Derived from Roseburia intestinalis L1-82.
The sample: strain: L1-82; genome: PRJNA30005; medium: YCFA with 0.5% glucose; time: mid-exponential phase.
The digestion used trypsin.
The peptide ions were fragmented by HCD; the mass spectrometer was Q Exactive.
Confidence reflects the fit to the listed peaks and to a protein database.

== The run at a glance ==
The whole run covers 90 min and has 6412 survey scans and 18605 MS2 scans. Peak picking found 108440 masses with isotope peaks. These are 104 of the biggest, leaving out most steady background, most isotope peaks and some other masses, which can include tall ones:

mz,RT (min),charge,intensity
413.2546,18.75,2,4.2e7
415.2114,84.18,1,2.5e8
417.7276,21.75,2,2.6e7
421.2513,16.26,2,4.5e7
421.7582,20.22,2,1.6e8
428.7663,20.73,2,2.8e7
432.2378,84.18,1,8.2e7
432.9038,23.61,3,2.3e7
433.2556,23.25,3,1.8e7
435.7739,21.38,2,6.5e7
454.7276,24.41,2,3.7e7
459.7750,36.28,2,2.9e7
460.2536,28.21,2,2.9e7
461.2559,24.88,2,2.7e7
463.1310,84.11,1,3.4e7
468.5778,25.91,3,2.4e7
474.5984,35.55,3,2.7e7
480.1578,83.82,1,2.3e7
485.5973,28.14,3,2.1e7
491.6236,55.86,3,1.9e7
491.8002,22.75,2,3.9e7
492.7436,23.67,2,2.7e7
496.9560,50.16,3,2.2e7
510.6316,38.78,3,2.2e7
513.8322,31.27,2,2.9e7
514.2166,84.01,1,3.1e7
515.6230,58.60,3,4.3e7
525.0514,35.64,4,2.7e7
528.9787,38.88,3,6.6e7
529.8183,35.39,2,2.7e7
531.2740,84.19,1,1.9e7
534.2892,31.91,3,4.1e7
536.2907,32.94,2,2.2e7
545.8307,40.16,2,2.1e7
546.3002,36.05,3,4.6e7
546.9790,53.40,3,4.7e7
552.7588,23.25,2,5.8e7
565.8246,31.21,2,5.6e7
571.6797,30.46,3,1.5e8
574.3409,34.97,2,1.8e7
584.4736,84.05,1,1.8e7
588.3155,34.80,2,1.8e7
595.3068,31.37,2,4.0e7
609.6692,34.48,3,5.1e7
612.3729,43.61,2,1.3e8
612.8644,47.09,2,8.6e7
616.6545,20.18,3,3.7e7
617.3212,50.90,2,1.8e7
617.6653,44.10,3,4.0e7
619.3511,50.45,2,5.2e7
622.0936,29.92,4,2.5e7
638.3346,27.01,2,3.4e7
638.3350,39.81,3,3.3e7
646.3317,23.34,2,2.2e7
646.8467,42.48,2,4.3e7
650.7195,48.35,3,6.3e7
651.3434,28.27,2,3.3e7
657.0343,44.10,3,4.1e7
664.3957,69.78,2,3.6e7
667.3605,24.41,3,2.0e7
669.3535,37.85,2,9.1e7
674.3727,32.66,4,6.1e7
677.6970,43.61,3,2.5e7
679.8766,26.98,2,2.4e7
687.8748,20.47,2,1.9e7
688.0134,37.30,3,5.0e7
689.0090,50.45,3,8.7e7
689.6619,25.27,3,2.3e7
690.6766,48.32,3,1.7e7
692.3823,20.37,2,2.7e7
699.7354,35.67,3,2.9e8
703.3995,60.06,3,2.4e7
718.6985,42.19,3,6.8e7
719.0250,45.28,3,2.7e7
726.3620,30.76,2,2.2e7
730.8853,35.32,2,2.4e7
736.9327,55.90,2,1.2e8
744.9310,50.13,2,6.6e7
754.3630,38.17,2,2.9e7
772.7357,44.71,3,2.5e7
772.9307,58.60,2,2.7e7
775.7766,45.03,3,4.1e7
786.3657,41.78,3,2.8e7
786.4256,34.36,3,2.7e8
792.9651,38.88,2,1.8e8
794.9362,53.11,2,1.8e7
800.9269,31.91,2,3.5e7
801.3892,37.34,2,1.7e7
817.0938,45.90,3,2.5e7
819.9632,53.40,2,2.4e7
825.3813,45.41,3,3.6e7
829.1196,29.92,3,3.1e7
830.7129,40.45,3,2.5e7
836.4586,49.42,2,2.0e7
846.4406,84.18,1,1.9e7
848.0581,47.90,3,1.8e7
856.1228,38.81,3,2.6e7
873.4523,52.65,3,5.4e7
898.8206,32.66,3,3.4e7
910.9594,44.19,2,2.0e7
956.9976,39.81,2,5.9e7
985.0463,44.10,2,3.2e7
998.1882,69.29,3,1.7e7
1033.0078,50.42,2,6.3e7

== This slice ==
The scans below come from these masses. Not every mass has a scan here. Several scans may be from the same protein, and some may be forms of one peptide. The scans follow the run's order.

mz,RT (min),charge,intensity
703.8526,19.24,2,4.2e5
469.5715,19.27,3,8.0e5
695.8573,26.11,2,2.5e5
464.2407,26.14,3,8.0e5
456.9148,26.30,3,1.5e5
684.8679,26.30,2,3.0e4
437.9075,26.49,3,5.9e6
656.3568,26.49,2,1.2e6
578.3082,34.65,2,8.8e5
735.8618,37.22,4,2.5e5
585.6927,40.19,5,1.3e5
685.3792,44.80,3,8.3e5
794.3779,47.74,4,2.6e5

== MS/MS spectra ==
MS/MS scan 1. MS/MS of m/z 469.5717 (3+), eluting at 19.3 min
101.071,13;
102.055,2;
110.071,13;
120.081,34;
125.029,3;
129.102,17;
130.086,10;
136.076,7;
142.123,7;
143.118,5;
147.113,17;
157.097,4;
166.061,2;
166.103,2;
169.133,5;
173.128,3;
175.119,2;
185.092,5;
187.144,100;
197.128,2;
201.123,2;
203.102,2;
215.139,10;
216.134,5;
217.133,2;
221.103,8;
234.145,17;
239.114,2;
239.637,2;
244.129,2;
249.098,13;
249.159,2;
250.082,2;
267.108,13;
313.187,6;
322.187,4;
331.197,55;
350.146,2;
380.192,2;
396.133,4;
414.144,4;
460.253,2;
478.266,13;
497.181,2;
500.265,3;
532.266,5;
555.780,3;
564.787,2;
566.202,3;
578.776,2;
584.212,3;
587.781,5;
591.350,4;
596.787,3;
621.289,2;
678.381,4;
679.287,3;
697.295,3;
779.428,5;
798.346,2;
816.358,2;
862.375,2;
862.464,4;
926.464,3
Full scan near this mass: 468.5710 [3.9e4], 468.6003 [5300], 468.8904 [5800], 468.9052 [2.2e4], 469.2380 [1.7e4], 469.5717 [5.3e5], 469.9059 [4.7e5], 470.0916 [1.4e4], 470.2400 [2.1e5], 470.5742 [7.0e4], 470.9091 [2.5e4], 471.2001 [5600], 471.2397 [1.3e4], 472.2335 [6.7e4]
ID: TIEHM[Oxidation]TSLFPSK (very high)
Matched peaks:
| m/z | ion |
|---|---|
| 102.055 | immonium E |
| 110.071 | immonium H |
| 120.081 | immonium F |
| 129.102 | y1-H2O |
| 130.086 | y1-NH3 |
| 147.113 | y1 |
| 157.097 | y3-H2O++ |
| 166.103 | y3++ |
| 173.128 | internal-SL-CO |
| 185.092 | internal-PS |
| 187.144 | a2 |
| 197.128 | b2-H2O |
| 201.123 | internal-SL |
| 215.139 | b2 |
| 216.134 | y2-H2O |
| 234.145 | y2 |
| 239.114 | internal-EH-CO |
| 239.637 | y4++ |
| 249.098 | internal-EH-H2O |
| 267.108 | internal-EH |
| 313.187 | y3-H2O |
| 331.197 | y3 |
| 380.192 | internal-IEH |
| 396.133 | internal-EHM[Oxidation]-H2O |
| 414.144 | internal-EHM[Oxidation] |
| 460.253 | y4-H2O |
| 478.266 | y4 |
| 500.265 | y9-CH4SO++ |
| 532.266 | y9++ |
| 564.787 | y10-CH4SO++ |
| 587.781 | y10-H2O++ |
| 591.350 | y5 |
| 596.787 | y10++ |
| 678.381 | y6 |
| 779.428 | y7 |
| 798.346 | b7-H2O |
| 816.358 | b7 |
| 862.464 | y8-CH4SO |
| 926.464 | y8 |

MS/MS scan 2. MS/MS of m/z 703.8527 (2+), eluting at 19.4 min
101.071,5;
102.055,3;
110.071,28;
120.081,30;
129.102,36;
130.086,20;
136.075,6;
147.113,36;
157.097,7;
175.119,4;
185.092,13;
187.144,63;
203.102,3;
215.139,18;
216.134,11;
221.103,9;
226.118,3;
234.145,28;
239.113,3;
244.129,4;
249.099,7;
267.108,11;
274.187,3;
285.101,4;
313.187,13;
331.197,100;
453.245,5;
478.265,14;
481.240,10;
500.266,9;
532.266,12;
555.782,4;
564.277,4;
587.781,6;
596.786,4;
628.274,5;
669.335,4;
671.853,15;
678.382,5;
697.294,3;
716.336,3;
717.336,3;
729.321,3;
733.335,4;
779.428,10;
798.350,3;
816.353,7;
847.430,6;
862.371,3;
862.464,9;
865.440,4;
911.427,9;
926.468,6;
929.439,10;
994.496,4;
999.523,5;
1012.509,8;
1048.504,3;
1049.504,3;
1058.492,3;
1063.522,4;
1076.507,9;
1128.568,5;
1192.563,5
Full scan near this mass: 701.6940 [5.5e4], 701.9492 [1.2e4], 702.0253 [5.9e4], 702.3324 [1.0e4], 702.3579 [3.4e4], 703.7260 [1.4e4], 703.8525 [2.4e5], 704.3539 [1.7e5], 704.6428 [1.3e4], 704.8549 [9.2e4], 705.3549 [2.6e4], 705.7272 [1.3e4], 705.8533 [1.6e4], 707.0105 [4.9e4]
Same neutral mass as scan 1, at another charge and at about the same time. Shared peaks include that scan's y2, y3, y4, y6, y7, y8, y9++ and y10++.
ID: TIEHM[Oxidation]TSLFPSK (very high)
Matched peaks:
| m/z | ion |
|---|---|
| 102.055 | immonium E |
| 110.071 | immonium H |
| 120.081 | immonium F |
| 129.102 | y1-H2O |
| 130.086 | y1-NH3 |
| 147.113 | y1 |
| 157.097 | internal-PS-CO |
| 185.092 | internal-PS |
| 187.144 | a2 |
| 215.139 | b2 |
| 216.134 | y2-H2O |
| 234.145 | y2 |
| 239.113 | internal-EH-CO |
| 249.099 | internal-EH-H2O |
| 267.108 | internal-EH |
| 285.101 | internal-HM[Oxidation] |
| 313.187 | y3-H2O |
| 331.197 | y3 |
| 453.245 | a4 |
| 478.265 | y4 |
| 481.240 | b4 |
| 500.266 | y9-CH4SO++ |
| 532.266 | y9++ |
| 564.277 | b5-CH4SO |
| 587.781 | y10-H2O++ |
| 596.786 | y10++ |
| 628.274 | b5 |
| 671.853 | precursor-CH4SO++ |
| 678.382 | y6 |
| 729.321 | b6 |
| 779.428 | y7 |
| 798.350 | b7-H2O |
| 816.353 | b7 |
| 862.464 | y8-CH4SO |
| 865.440 | b8-CH4SO |
| 911.427 | b8-H2O |
| 926.468 | y8 |
| 929.439 | b8 |
| 999.523 | y9-CH4SO |
| 1012.509 | b9-CH4SO |
| 1058.492 | b9-H2O |
| 1063.522 | y9 |
| 1076.507 | b9 |
| 1128.568 | y10-CH4SO |
| 1192.563 | y10 |

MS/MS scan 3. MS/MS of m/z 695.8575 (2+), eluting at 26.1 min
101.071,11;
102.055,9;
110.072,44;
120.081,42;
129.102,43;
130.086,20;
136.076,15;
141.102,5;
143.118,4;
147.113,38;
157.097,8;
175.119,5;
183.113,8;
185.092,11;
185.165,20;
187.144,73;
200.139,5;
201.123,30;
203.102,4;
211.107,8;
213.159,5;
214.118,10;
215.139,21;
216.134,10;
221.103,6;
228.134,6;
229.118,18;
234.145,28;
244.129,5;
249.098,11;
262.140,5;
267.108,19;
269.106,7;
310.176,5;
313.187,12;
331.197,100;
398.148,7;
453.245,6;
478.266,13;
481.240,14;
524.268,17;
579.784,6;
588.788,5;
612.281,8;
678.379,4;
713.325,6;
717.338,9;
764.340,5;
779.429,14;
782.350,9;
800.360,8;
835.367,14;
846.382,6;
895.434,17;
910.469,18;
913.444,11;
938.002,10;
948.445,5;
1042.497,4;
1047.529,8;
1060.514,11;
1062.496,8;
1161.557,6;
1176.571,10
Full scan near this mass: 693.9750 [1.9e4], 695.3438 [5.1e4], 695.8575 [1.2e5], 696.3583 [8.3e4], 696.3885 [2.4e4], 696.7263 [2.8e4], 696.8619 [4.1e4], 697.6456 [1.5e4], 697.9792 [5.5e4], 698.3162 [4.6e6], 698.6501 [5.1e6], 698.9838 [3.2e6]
Against scan 2, the neutral mass is about 15.99 Da lighter. Shared peaks include scan 2's b2, b4, y1, y2, y3, y4, y6 and y7. Shifted by that mass: scan 2's b5 to 612.281, b6 to 713.325, b7 to 800.360, b8 to 913.444, b9 to 1060.514.
ID: TIEHMTSLFPSK (very high)
Matched peaks:
| m/z | ion |
|---|---|
| 102.055 | immonium E |
| 110.072 | immonium H |
| 120.081 | immonium F |
| 129.102 | y1-H2O |
| 130.086 | y1-NH3 |
| 147.113 | y1 |
| 157.097 | internal-PS-CO |
| 183.113 | internal-SL-H2O |
| 185.092 | internal-PS |
| 187.144 | a2 |
| 201.123 | internal-SL |
| 215.139 | b2 |
| 216.134 | y2-H2O |
| 234.145 | y2 |
| 249.098 | internal-EH-H2O |
| 267.108 | internal-EH |
| 269.106 | internal-HM |
| 313.187 | y3-H2O |
| 331.197 | y3 |
| 398.148 | internal-EHM |
| 453.245 | a4 |
| 478.266 | y4 |
| 481.240 | b4 |
| 524.268 | y9++ |
| 579.784 | y10-H2O++ |
| 588.788 | y10++ |
| 612.281 | b5 |
| 678.379 | y6 |
| 713.325 | b6 |
| 779.429 | y7 |
| 782.350 | b7-H2O |
| 800.360 | b7 |
| 895.434 | b8-H2O |
| 910.469 | y8 |
| 913.444 | b8 |
| 1042.497 | b9-H2O |
| 1047.529 | y9 |
| 1060.514 | b9 |
| 1176.571 | y10 |

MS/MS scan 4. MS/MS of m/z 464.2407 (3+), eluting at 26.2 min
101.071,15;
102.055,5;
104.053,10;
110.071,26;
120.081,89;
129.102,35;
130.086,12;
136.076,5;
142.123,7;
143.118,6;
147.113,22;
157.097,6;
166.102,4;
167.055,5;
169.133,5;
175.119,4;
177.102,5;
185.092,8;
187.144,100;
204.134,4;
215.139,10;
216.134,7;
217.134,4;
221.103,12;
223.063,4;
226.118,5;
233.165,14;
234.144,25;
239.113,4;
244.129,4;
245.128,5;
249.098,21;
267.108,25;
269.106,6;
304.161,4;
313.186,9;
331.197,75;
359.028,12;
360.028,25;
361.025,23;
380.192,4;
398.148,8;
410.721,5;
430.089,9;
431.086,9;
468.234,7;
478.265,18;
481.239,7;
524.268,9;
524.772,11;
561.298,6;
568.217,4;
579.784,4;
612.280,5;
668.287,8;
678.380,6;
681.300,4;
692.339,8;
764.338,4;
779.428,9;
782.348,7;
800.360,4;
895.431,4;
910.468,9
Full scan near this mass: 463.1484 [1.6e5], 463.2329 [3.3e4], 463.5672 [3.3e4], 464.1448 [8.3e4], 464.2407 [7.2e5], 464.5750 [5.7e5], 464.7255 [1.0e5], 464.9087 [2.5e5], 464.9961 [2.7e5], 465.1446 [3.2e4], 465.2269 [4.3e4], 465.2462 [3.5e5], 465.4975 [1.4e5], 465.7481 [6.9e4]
Same neutral mass as scan 3, in a different charge state and at about the same time. Shared peaks include scan 3's y1, y2, y3, y4, y6, y7, y8 and y9++.
ID: TIEHMTSLFPSK (very high)
Matched peaks:
| m/z | ion |
|---|---|
| 102.055 | immonium E |
| 104.053 | immonium M |
| 110.071 | immonium H |
| 120.081 | immonium F |
| 129.102 | y1-H2O |
| 130.086 | y1-NH3 |
| 147.113 | y1 |
| 157.097 | y3-H2O++ |
| 166.102 | y3++ |
| 185.092 | internal-PS |
| 187.144 | a2 |
| 215.139 | b2 |
| 216.134 | y2-H2O |
| 217.134 | internal-FP-CO |
| 234.144 | y2 |
| 239.113 | internal-EH-CO |
| 245.128 | internal-FP |
| 249.098 | internal-EH-H2O |
| 267.108 | internal-EH |
| 269.106 | internal-HM |
| 313.186 | y3-H2O |
| 331.197 | y3 |
| 380.192 | internal-IEH |
| 398.148 | internal-EHM |
| 478.265 | y4 |
| 481.239 | b4 |
| 524.268 | y9++ |
| 524.772 | y9++ 13C |
| 579.784 | y10-H2O++ |
| 612.280 | b5 |
| 678.380 | y6 |
| 779.428 | y7 |
| 782.348 | b7-H2O |
| 800.360 | b7 |
| 895.431 | b8-H2O |
| 910.468 | y8 |

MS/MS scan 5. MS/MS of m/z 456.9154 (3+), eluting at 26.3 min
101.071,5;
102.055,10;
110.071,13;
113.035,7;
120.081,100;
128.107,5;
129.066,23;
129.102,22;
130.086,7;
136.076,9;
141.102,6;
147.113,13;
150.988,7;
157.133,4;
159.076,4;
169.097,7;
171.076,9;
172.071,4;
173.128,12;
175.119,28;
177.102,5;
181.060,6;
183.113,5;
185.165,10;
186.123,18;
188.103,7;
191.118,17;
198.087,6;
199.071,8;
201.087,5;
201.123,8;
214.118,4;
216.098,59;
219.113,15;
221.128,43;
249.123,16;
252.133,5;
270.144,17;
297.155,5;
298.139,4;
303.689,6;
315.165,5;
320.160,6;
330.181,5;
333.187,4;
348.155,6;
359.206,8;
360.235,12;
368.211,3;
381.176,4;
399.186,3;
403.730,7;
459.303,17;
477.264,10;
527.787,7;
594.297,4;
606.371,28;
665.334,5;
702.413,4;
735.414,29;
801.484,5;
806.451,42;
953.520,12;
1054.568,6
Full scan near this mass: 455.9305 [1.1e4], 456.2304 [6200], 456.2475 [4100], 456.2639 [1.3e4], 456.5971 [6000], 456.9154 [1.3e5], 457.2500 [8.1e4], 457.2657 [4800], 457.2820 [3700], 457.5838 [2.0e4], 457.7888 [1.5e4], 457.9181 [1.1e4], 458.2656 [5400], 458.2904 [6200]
ID: TNVTFAEFVK[Carbamidomethyl]R (high)
Matched peaks:
| m/z | ion |
|---|---|
| 102.055 | immonium E |
| 120.081 | immonium F |
| 173.128 | internal-VT-CO |
| 175.119 | y1 |
| 183.113 | internal-VT-H2O |
| 186.123 | internal-NV-CO |
| 188.103 | a2 |
| 191.118 | internal-FA-CO |
| 198.087 | b2-H2O |
| 199.071 | b2-NH3 |
| 201.087 | internal-AE |
| 201.123 | internal-VT |
| 214.118 | internal-NV |
| 216.098 | b2 |
| 219.113 | internal-FA |
| 221.128 | internal-TF-CO |
| 249.123 | internal-TF |
| 297.155 | b3-H2O |
| 298.139 | b3-NH3 |
| 303.689 | y4++ |
| 315.165 | b3 |
| 320.160 | internal-TFA |
| 348.155 | internal-FAE |
| 359.206 | y5-H2O++ |
| 360.235 | y2 |
| 368.211 | y5++ |
| 399.186 | b4-NH3 |
| 403.730 | y6++ |
| 459.303 | y3 |
| 477.264 | y7++ |
| 527.787 | y8++ |
| 606.371 | y4 |
| 735.414 | y5 |
| 806.451 | y6 |
| 953.520 | y7 |
| 1054.568 | y8 |

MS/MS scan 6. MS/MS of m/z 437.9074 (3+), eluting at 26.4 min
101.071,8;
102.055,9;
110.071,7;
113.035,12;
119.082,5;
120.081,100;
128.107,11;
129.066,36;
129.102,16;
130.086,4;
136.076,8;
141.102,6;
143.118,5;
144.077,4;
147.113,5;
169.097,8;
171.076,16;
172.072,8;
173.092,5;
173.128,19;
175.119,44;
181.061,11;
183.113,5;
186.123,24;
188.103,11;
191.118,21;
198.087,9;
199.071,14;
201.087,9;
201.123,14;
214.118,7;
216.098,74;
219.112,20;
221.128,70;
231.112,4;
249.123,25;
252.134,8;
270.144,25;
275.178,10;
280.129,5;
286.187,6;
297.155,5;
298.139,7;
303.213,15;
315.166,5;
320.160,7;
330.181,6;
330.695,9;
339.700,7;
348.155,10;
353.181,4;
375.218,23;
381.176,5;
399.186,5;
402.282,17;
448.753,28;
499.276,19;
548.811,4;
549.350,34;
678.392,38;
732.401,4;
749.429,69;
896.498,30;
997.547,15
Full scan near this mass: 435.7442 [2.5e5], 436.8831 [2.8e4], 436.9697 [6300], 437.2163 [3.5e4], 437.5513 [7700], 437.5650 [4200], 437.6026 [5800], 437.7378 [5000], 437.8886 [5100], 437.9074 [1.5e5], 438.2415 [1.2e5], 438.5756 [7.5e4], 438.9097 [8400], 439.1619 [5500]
Against scan 5, this peptide measures about 57.02 Da lighter. Shared peaks include that scan's b2, b3 and y1. Moved by the same mass, divided by the ion's charge: scan 5's y2 to 303.213, y3 to 402.282, y4 to 549.350, y4++ to 275.178, y5 to 678.392.
ID: TNVTFAEFVKR (very high)
Matched peaks:
| m/z | ion |
|---|---|
| 102.055 | immonium E |
| 120.081 | immonium F |
| 173.092 | internal-AE-CO |
| 173.128 | internal-VT-CO |
| 175.119 | y1 |
| 183.113 | internal-VT-H2O |
| 186.123 | internal-NV-CO |
| 188.103 | a2 |
| 191.118 | internal-FA-CO |
| 198.087 | b2-H2O |
| 199.071 | b2-NH3 |
| 201.087 | internal-AE |
| 201.123 | internal-VT |
| 214.118 | internal-NV |
| 216.098 | b2 |
| 219.112 | internal-FA |
| 221.128 | internal-TF-CO |
| 231.112 | internal-TF-H2O |
| 249.123 | internal-TF |
| 275.178 | y4++ |
| 286.187 | y2-NH3 |
| 297.155 | b3-H2O |
| 298.139 | b3-NH3 |
| 303.213 | y2 |
| 315.166 | b3 |
| 320.160 | internal-TFA |
| 330.695 | y5-H2O++ |
| 339.700 | y5++ |
| 348.155 | internal-FAE |
| 375.218 | y6++ |
| 399.186 | b4-NH3 |
| 402.282 | y3 |
| 448.753 | y7++ |
| 499.276 | y8++ |
| 548.811 | y9++ |
| 549.350 | y4 |
| 678.392 | y5 |
| 732.401 | y6-NH3 |
| 749.429 | y6 |
| 896.498 | y7 |
| 997.547 | y8 |

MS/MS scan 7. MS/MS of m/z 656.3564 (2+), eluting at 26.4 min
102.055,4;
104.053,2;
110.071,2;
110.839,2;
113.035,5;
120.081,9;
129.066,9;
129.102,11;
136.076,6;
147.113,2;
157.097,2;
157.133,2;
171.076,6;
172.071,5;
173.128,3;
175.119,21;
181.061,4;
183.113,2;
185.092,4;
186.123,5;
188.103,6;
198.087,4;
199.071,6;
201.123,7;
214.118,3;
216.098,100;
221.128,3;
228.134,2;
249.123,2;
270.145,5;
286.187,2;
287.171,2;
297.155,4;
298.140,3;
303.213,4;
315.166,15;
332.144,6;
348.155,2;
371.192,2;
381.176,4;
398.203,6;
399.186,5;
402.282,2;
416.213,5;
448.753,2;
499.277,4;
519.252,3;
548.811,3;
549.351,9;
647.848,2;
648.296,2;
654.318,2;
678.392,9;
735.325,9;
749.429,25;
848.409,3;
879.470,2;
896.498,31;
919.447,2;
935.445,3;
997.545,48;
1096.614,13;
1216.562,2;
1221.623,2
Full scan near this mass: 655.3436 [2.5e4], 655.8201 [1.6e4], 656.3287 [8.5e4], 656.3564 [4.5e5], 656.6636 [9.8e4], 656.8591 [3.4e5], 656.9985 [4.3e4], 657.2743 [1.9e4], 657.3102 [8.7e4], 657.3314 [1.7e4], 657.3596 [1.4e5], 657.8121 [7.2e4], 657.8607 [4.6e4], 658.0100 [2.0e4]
Same neutral mass as scan 6, at another charge and at about the same time. Shared peaks include scan 6's y4, y5, y6, y7, y7++, y8, y8++ and y9++.
ID: TNVTFAEFVKR (very high)
Matched peaks:
| m/z | ion |
|---|---|
| 102.055 | immonium E |
| 120.081 | immonium F |
| 173.128 | internal-VT-CO |
| 175.119 | y1 |
| 183.113 | internal-VT-H2O |
| 186.123 | internal-NV-CO |
| 188.103 | a2 |
| 198.087 | b2-H2O |
| 199.071 | b2-NH3 |
| 201.123 | internal-VT |
| 214.118 | internal-NV |
| 216.098 | b2 |
| 221.128 | internal-TF-CO |
| 249.123 | internal-TF |
| 286.187 | y2-NH3 |
| 287.171 | a3 |
| 297.155 | b3-H2O |
| 298.140 | b3-NH3 |
| 303.213 | y2 |
| 315.166 | b3 |
| 348.155 | internal-FAE |
| 398.203 | b4-H2O |
| 399.186 | b4-NH3 |
| 402.282 | y3 |
| 416.213 | b4 |
| 448.753 | y7++ |
| 499.277 | y8++ |
| 548.811 | y9++ |
| 549.351 | y4 |
| 647.848 | precursor-NH3++ |
| 678.392 | y5 |
| 749.429 | y6 |
| 879.470 | y7-NH3 |
| 896.498 | y7 |
| 997.545 | y8 |
| 1096.614 | y9 |

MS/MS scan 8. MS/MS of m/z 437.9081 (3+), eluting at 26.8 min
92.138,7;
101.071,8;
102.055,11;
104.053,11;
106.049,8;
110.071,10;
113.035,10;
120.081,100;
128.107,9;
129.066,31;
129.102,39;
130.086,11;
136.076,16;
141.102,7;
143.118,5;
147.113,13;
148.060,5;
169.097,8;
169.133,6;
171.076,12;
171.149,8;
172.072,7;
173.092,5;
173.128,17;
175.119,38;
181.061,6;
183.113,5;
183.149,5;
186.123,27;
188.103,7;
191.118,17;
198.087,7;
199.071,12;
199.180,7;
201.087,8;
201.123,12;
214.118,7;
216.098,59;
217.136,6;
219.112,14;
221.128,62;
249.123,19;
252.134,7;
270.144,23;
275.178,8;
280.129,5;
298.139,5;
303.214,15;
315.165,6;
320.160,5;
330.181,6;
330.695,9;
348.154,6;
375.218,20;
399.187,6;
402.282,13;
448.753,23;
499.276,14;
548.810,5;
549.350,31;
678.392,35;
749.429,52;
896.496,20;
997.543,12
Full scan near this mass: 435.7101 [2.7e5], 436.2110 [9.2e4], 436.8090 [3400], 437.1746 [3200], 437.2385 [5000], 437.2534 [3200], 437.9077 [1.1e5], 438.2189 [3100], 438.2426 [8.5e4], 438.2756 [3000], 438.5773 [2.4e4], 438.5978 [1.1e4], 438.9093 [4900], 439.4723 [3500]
The same precursor as scan 6 and at about the same time. The peaks in common include scan 6's y5, y6, y6++, y7, y7++, y8, y8++ and y9++.
ID: TNVTFAEFVKR (very high)
Matched peaks:
| m/z | ion |
|---|---|
| 102.055 | immonium E |
| 120.081 | immonium F |
| 173.092 | internal-AE-CO |
| 173.128 | internal-VT-CO |
| 175.119 | y1 |
| 183.113 | internal-VT-H2O |
| 186.123 | internal-NV-CO |
| 188.103 | a2 |
| 191.118 | internal-FA-CO |
| 198.087 | b2-H2O |
| 199.071 | b2-NH3 |
| 201.087 | internal-AE |
| 201.123 | internal-VT |
| 214.118 | internal-NV |
| 216.098 | b2 |
| 219.112 | internal-FA |
| 221.128 | internal-TF-CO |
| 249.123 | internal-TF |
| 275.178 | y4++ |
| 298.139 | b3-NH3 |
| 303.214 | y2 |
| 315.165 | b3 |
| 320.160 | internal-TFA |
| 330.695 | y5-H2O++ |
| 348.154 | internal-FAE |
| 375.218 | y6++ |
| 399.187 | b4-NH3 |
| 402.282 | y3 |
| 448.753 | y7++ |
| 499.276 | y8++ |
| 548.810 | y9++ |
| 549.350 | y4 |
| 678.392 | y5 |
| 749.429 | y6 |
| 896.496 | y7 |
| 997.543 | y8 |

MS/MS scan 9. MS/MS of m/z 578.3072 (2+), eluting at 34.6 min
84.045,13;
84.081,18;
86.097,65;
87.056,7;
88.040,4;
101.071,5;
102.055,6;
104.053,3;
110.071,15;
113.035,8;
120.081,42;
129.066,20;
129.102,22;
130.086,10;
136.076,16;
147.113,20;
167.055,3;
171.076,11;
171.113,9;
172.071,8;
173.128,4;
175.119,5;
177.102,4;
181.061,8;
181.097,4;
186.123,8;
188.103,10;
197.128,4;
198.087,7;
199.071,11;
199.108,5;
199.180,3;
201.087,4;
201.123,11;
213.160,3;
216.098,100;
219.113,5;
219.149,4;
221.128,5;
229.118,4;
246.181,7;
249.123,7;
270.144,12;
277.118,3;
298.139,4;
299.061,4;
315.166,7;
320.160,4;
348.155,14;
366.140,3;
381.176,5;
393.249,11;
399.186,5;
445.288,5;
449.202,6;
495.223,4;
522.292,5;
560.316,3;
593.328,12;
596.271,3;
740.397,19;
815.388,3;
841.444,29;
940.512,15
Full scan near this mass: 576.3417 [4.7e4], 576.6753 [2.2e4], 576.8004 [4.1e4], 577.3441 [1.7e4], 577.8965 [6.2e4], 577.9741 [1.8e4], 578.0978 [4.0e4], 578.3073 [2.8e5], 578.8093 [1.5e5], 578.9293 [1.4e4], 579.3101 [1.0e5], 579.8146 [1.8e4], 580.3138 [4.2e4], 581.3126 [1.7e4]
Against scan 7, this peptide measures about 156.10 Da lighter. The peaks in common include scan 7's b2 and b3. Moved by the same mass: scan 7's y2 to 147.113 (y1 here), y3 to 246.181 (y2 here), y4 to 393.249 (y3 here), y5 to 522.292 (y4 here), y6 to 593.328 (y5 here).
ID: TNVTFAEFVK (very high)
Matched peaks:
| m/z | ion |
|---|---|
| 84.045 | immonium E-H2O |
| 84.081 | immonium K-NH3 |
| 87.056 | immonium N |
| 102.055 | immonium E |
| 120.081 | immonium F |
| 129.102 | y1-H2O |
| 130.086 | y1-NH3 |
| 147.113 | y1 |
| 173.128 | internal-VT-CO |
| 188.103 | a2 |
| 198.087 | b2-H2O |
| 199.071 | b2-NH3 |
| 201.087 | internal-AE |
| 201.123 | internal-VT |
| 216.098 | b2 |
| 219.113 | internal-FA |
| 221.128 | internal-TF-CO |
| 246.181 | y2 |
| 249.123 | internal-TF |
| 277.118 | internal-EF |
| 298.139 | b3-NH3 |
| 315.166 | b3 |
| 320.160 | internal-TFA |
| 348.155 | internal-FAE |
| 393.249 | y3 |
| 399.186 | b4-NH3 |
| 449.202 | internal-TFAE |
| 495.223 | internal-FAEF |
| 522.292 | y4 |
| 593.328 | y5 |
| 740.397 | y6 |
| 841.444 | y7 |
| 940.512 | y8 |

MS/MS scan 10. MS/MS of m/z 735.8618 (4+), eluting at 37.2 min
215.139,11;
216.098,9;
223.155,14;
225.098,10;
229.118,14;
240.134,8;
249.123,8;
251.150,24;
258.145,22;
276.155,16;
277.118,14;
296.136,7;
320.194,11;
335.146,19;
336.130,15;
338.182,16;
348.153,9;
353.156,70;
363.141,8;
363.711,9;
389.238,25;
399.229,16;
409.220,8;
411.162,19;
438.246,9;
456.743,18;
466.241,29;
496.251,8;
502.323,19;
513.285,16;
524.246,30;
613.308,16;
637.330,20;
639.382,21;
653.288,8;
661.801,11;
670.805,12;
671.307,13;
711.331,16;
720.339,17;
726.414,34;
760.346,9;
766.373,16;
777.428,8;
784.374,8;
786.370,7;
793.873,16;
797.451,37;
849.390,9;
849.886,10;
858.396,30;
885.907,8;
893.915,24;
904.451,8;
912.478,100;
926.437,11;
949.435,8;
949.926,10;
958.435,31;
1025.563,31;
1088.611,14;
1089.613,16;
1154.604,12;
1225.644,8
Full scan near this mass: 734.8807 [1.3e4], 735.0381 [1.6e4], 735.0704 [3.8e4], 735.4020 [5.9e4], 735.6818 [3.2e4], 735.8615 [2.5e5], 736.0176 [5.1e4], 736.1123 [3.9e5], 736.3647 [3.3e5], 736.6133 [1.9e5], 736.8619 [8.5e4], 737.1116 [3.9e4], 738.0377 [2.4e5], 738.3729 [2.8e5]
ID: TNHLFM[Oxidation]TGPSHTVFEAEIDASHILEK (very high)
Matched peaks:
| m/z | ion |
|---|---|
| 216.098 | b2 |
| 223.155 | internal-HL-CO |
| 225.098 | internal-SH |
| 229.118 | internal-ID |
| 249.123 | internal-FE-CO |
| 251.150 | internal-HL |
| 258.145 | y2-H2O |
| 276.155 | y2 |
| 277.118 | internal-FE |
| 296.136 | internal-ASH |
| 320.194 | y5++ |
| 335.146 | b3-H2O |
| 336.130 | b3-NH3 |
| 338.182 | internal-HTV |
| 348.153 | internal-FEA |
| 353.156 | b3 |
| 363.711 | y6++ |
| 389.238 | y3 |
| 399.229 | y7++ |
| 409.220 | y11+++ |
| 411.162 | internal-DASH |
| 438.246 | a4 |
| 456.743 | y8++ |
| 466.241 | b4 |
| 502.323 | y4 |
| 513.285 | y9++ |
| 613.308 | b5 |
| 639.382 | y5 |
| 661.801 | b12-H2O++ |
| 670.805 | b12++ |
| 671.307 | b12++ 13C |
| 711.331 | b13-H2O++ |
| 720.339 | b13++ |
| 726.414 | y6 |
| 760.346 | b6 |
| 793.873 | b14++ |
| 797.451 | y7 |
| 849.390 | b15-H2O++ |
| 849.886 | b15-NH3++ |
| 858.396 | b15++ |
| 893.915 | b16++ |
| 912.478 | y8 |
| 949.435 | b17-H2O++ |
| 949.926 | b17-NH3++ |
| 958.435 | b17++ |
| 1025.563 | y9 |
| 1154.604 | y10 |
| 1225.644 | y11 |

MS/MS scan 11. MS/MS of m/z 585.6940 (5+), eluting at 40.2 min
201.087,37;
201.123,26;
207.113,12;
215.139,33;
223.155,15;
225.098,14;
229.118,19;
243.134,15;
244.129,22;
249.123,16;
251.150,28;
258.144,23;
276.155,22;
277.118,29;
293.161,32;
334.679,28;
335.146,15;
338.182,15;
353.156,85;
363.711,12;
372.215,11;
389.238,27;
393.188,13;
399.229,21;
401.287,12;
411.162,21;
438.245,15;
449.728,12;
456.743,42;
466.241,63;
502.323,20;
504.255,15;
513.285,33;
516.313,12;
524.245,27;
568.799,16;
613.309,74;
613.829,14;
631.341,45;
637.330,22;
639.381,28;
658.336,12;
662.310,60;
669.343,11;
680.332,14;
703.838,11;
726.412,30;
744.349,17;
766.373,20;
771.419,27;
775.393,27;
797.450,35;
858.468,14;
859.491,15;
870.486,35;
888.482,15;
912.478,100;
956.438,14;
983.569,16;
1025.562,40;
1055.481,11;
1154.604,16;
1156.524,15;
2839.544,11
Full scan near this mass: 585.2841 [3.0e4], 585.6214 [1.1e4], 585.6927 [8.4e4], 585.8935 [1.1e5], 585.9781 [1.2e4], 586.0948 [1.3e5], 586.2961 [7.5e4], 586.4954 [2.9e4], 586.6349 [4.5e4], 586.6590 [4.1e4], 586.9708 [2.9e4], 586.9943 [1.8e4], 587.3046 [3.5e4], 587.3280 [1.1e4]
Against scan 10, this peptide measures about 15.98 Da lighter. Shared peaks include that scan's y6++, y7, y7++, y8, y8++, y9, y9++ and y10. Shifted by that mass: scan 10's b6 to 744.349.
ID: TNHLFMTGPSHTVFEAEIDASHILEK (very high)
Matched peaks:
| m/z | ion |
|---|---|
| 201.087 | internal-EA |
| 201.123 | internal-TV |
| 215.139 | internal-EI-CO |
| 223.155 | internal-HL-CO |
| 225.098 | internal-SH |
| 229.118 | internal-ID |
| 243.134 | internal-EI |
| 249.123 | internal-FE-CO |
| 251.150 | internal-HL |
| 258.144 | y2-H2O |
| 276.155 | y2 |
| 277.118 | internal-FE |
| 335.146 | b3-H2O |
| 338.182 | internal-HTV |
| 353.156 | b3 |
| 363.711 | y6++ |
| 372.215 | y3-NH3 |
| 389.238 | y3 |
| 399.229 | y7++ |
| 411.162 | internal-DASH |
| 438.245 | a4 |
| 456.743 | y8++ |
| 466.241 | b4 |
| 502.323 | y4 |
| 513.285 | y9++ |
| 568.799 | y10-H2O++ |
| 613.309 | b5 |
| 639.381 | y5 |
| 726.412 | y6 |
| 744.349 | b6 |
| 797.450 | y7 |
| 912.478 | y8 |
| 1025.562 | y9 |
| 1055.481 | b19-H2O++ |
| 1154.604 | y10 |
Likely interfering peptide: LRLDC[Carbamidomethyl]LVILGGNGTEK/3 at m/z 586.66, with b5 658.336, y7 662.310, b6 771.419, y8 775.393, b7 870.486, y9 888.482, b8 983.569

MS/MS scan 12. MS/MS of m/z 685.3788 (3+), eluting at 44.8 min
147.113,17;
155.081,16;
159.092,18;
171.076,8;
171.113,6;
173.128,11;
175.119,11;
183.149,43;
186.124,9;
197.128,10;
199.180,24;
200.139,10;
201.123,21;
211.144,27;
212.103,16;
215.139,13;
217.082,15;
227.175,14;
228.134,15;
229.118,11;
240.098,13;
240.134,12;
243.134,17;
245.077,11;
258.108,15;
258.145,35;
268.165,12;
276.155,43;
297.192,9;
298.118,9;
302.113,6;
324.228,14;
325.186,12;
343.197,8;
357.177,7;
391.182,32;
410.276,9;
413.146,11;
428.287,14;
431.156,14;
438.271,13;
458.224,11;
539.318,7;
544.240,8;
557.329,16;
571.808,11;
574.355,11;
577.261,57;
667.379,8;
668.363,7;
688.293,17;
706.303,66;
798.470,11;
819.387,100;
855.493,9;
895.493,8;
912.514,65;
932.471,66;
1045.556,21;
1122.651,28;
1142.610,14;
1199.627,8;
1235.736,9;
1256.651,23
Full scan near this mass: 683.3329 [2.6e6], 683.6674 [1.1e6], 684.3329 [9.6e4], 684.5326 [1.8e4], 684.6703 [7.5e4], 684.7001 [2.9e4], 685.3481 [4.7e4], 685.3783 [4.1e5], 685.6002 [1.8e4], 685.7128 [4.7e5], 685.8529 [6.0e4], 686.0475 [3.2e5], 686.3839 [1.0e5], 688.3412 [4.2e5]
ID: KVTVEQIGGPLLIEWDEK (very high)
Matched peaks:
| m/z | ion |
|---|---|
| 147.113 | y1 |
| 155.081 | internal-GP |
| 159.092 | immonium W |
| 171.113 | internal-IG |
| 173.128 | internal-VT-CO |
| 199.180 | internal-LL-CO |
| 201.123 | internal-VT |
| 211.144 | b2-NH3 |
| 212.103 | internal-GGP |
| 215.139 | internal-IE-CO |
| 217.082 | internal-DE-CO |
| 227.175 | internal-LL |
| 228.134 | internal-IGG |
| 229.118 | internal-VE |
| 240.098 | internal-EQ-H2O |
| 243.134 | internal-IE |
| 245.077 | internal-DE |
| 258.108 | internal-EQ |
| 258.145 | y2-H2O |
| 268.165 | internal-GPL |
| 276.155 | y2 |
| 302.113 | internal-WD |
| 324.228 | internal-PLL |
| 325.186 | internal-IGGP |
| 343.197 | b6++ |
| 357.177 | internal-VEQ |
| 391.182 | y3 |
| 410.276 | b4-H2O |
| 413.146 | internal-EWD-H2O |
| 428.287 | b4 |
| 431.156 | internal-EWD |
| 458.224 | y7-NH3++ |
| 539.318 | b5-H2O |
| 544.240 | internal-IEWD |
| 557.329 | b5 |
| 571.808 | y9++ |
| 577.261 | y4 |
| 667.379 | b6-H2O |
| 668.363 | b6-NH3 |
| 688.293 | y5-H2O |
| 706.303 | y5 |
| 798.470 | b7 |
| 819.387 | y6 |
| 855.493 | b8 |
| 895.493 | b9-NH3 |
| 912.514 | b9 |
| 932.471 | y7 |
| 1045.556 | y8 |
| 1122.651 | b11 |
| 1142.610 | y9 |
| 1199.627 | y10 |
| 1235.736 | b12 |
| 1256.651 | y11 |

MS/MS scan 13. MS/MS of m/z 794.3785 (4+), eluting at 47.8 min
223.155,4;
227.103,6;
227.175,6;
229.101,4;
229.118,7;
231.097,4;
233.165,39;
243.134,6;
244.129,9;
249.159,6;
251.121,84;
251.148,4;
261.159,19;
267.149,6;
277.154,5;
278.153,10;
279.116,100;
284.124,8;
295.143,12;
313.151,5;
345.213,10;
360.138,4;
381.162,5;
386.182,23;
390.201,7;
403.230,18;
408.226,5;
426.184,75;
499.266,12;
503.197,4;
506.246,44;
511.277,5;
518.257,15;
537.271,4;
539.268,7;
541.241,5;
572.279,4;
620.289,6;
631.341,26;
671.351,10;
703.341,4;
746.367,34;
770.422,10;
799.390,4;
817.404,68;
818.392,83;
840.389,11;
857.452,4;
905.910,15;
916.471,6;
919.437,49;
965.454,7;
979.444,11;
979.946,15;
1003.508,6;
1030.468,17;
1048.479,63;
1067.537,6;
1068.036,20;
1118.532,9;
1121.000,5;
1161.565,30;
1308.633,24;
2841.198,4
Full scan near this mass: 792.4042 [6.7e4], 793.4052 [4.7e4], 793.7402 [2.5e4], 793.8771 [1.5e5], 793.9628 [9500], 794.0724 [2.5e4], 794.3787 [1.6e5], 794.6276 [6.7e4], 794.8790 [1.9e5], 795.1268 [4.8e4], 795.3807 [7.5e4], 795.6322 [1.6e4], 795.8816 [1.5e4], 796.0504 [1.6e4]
ID: TFHITAVSWGNPHC[Carbamidomethyl]AMFVDSVADLDVER (very high)
Matched peaks:
| m/z | ion |
|---|---|
| 251.121 | y4-NH3++ |
| 386.182 | b3 |
| 403.230 | y3 |
| 499.266 | b4 |
| 518.257 | y4 |
| 631.341 | y5 |
| 671.351 | b6 |
| 746.367 | y6 |
| 770.422 | b7 |
| 799.390 | y7-H2O |
| 817.404 | y7 |
| 840.389 | b15++ |
| 857.452 | b8 |
| 905.910 | b16++ |
| 916.471 | y8 |
| 979.444 | b17++ |
| 979.946 | b17++ 13C |
| 1003.508 | y9 |
| 1118.532 | y10 |
| 1121.000 | b20-H2O++ |

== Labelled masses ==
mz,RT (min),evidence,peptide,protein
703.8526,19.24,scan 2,TIEHM[Oxidation]TSLFPSK,dapF
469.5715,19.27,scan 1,TIEHM[Oxidation]TSLFPSK,dapF
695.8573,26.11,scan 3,TIEHMTSLFPSK,dapF
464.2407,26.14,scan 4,TIEHMTSLFPSK,dapF
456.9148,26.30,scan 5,TNVTFAEFVK[Carbamidomethyl]R,dapF
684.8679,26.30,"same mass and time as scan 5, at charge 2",TNVTFAEFVK[Carbamidomethyl]R,dapF
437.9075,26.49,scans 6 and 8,TNVTFAEFVKR,dapF
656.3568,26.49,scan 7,TNVTFAEFVKR,dapF
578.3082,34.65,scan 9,TNVTFAEFVK,dapF
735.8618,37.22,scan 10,TNHLFM[Oxidation]TGPSHTVFEAEIDASHILEK,dapF
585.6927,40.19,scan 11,TNHLFMTGPSHTVFEAEIDASHILEK,dapF
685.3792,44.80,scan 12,KVTVEQIGGPLLIEWDEK,dapF
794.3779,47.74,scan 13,TFHITAVSWGNPHC[Carbamidomethyl]AMFVDSVADLDVER,dapF

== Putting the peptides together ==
- Scans 1, 2, 3, 4, 5, 6, 7, 8, 9, 10, 11, 12 and 13: 6 peptides of Diaminopimelate epimerase (dapF, C7GD72). These scans cover residues 154-181, 185-207 and 245-288 of its 288 residues.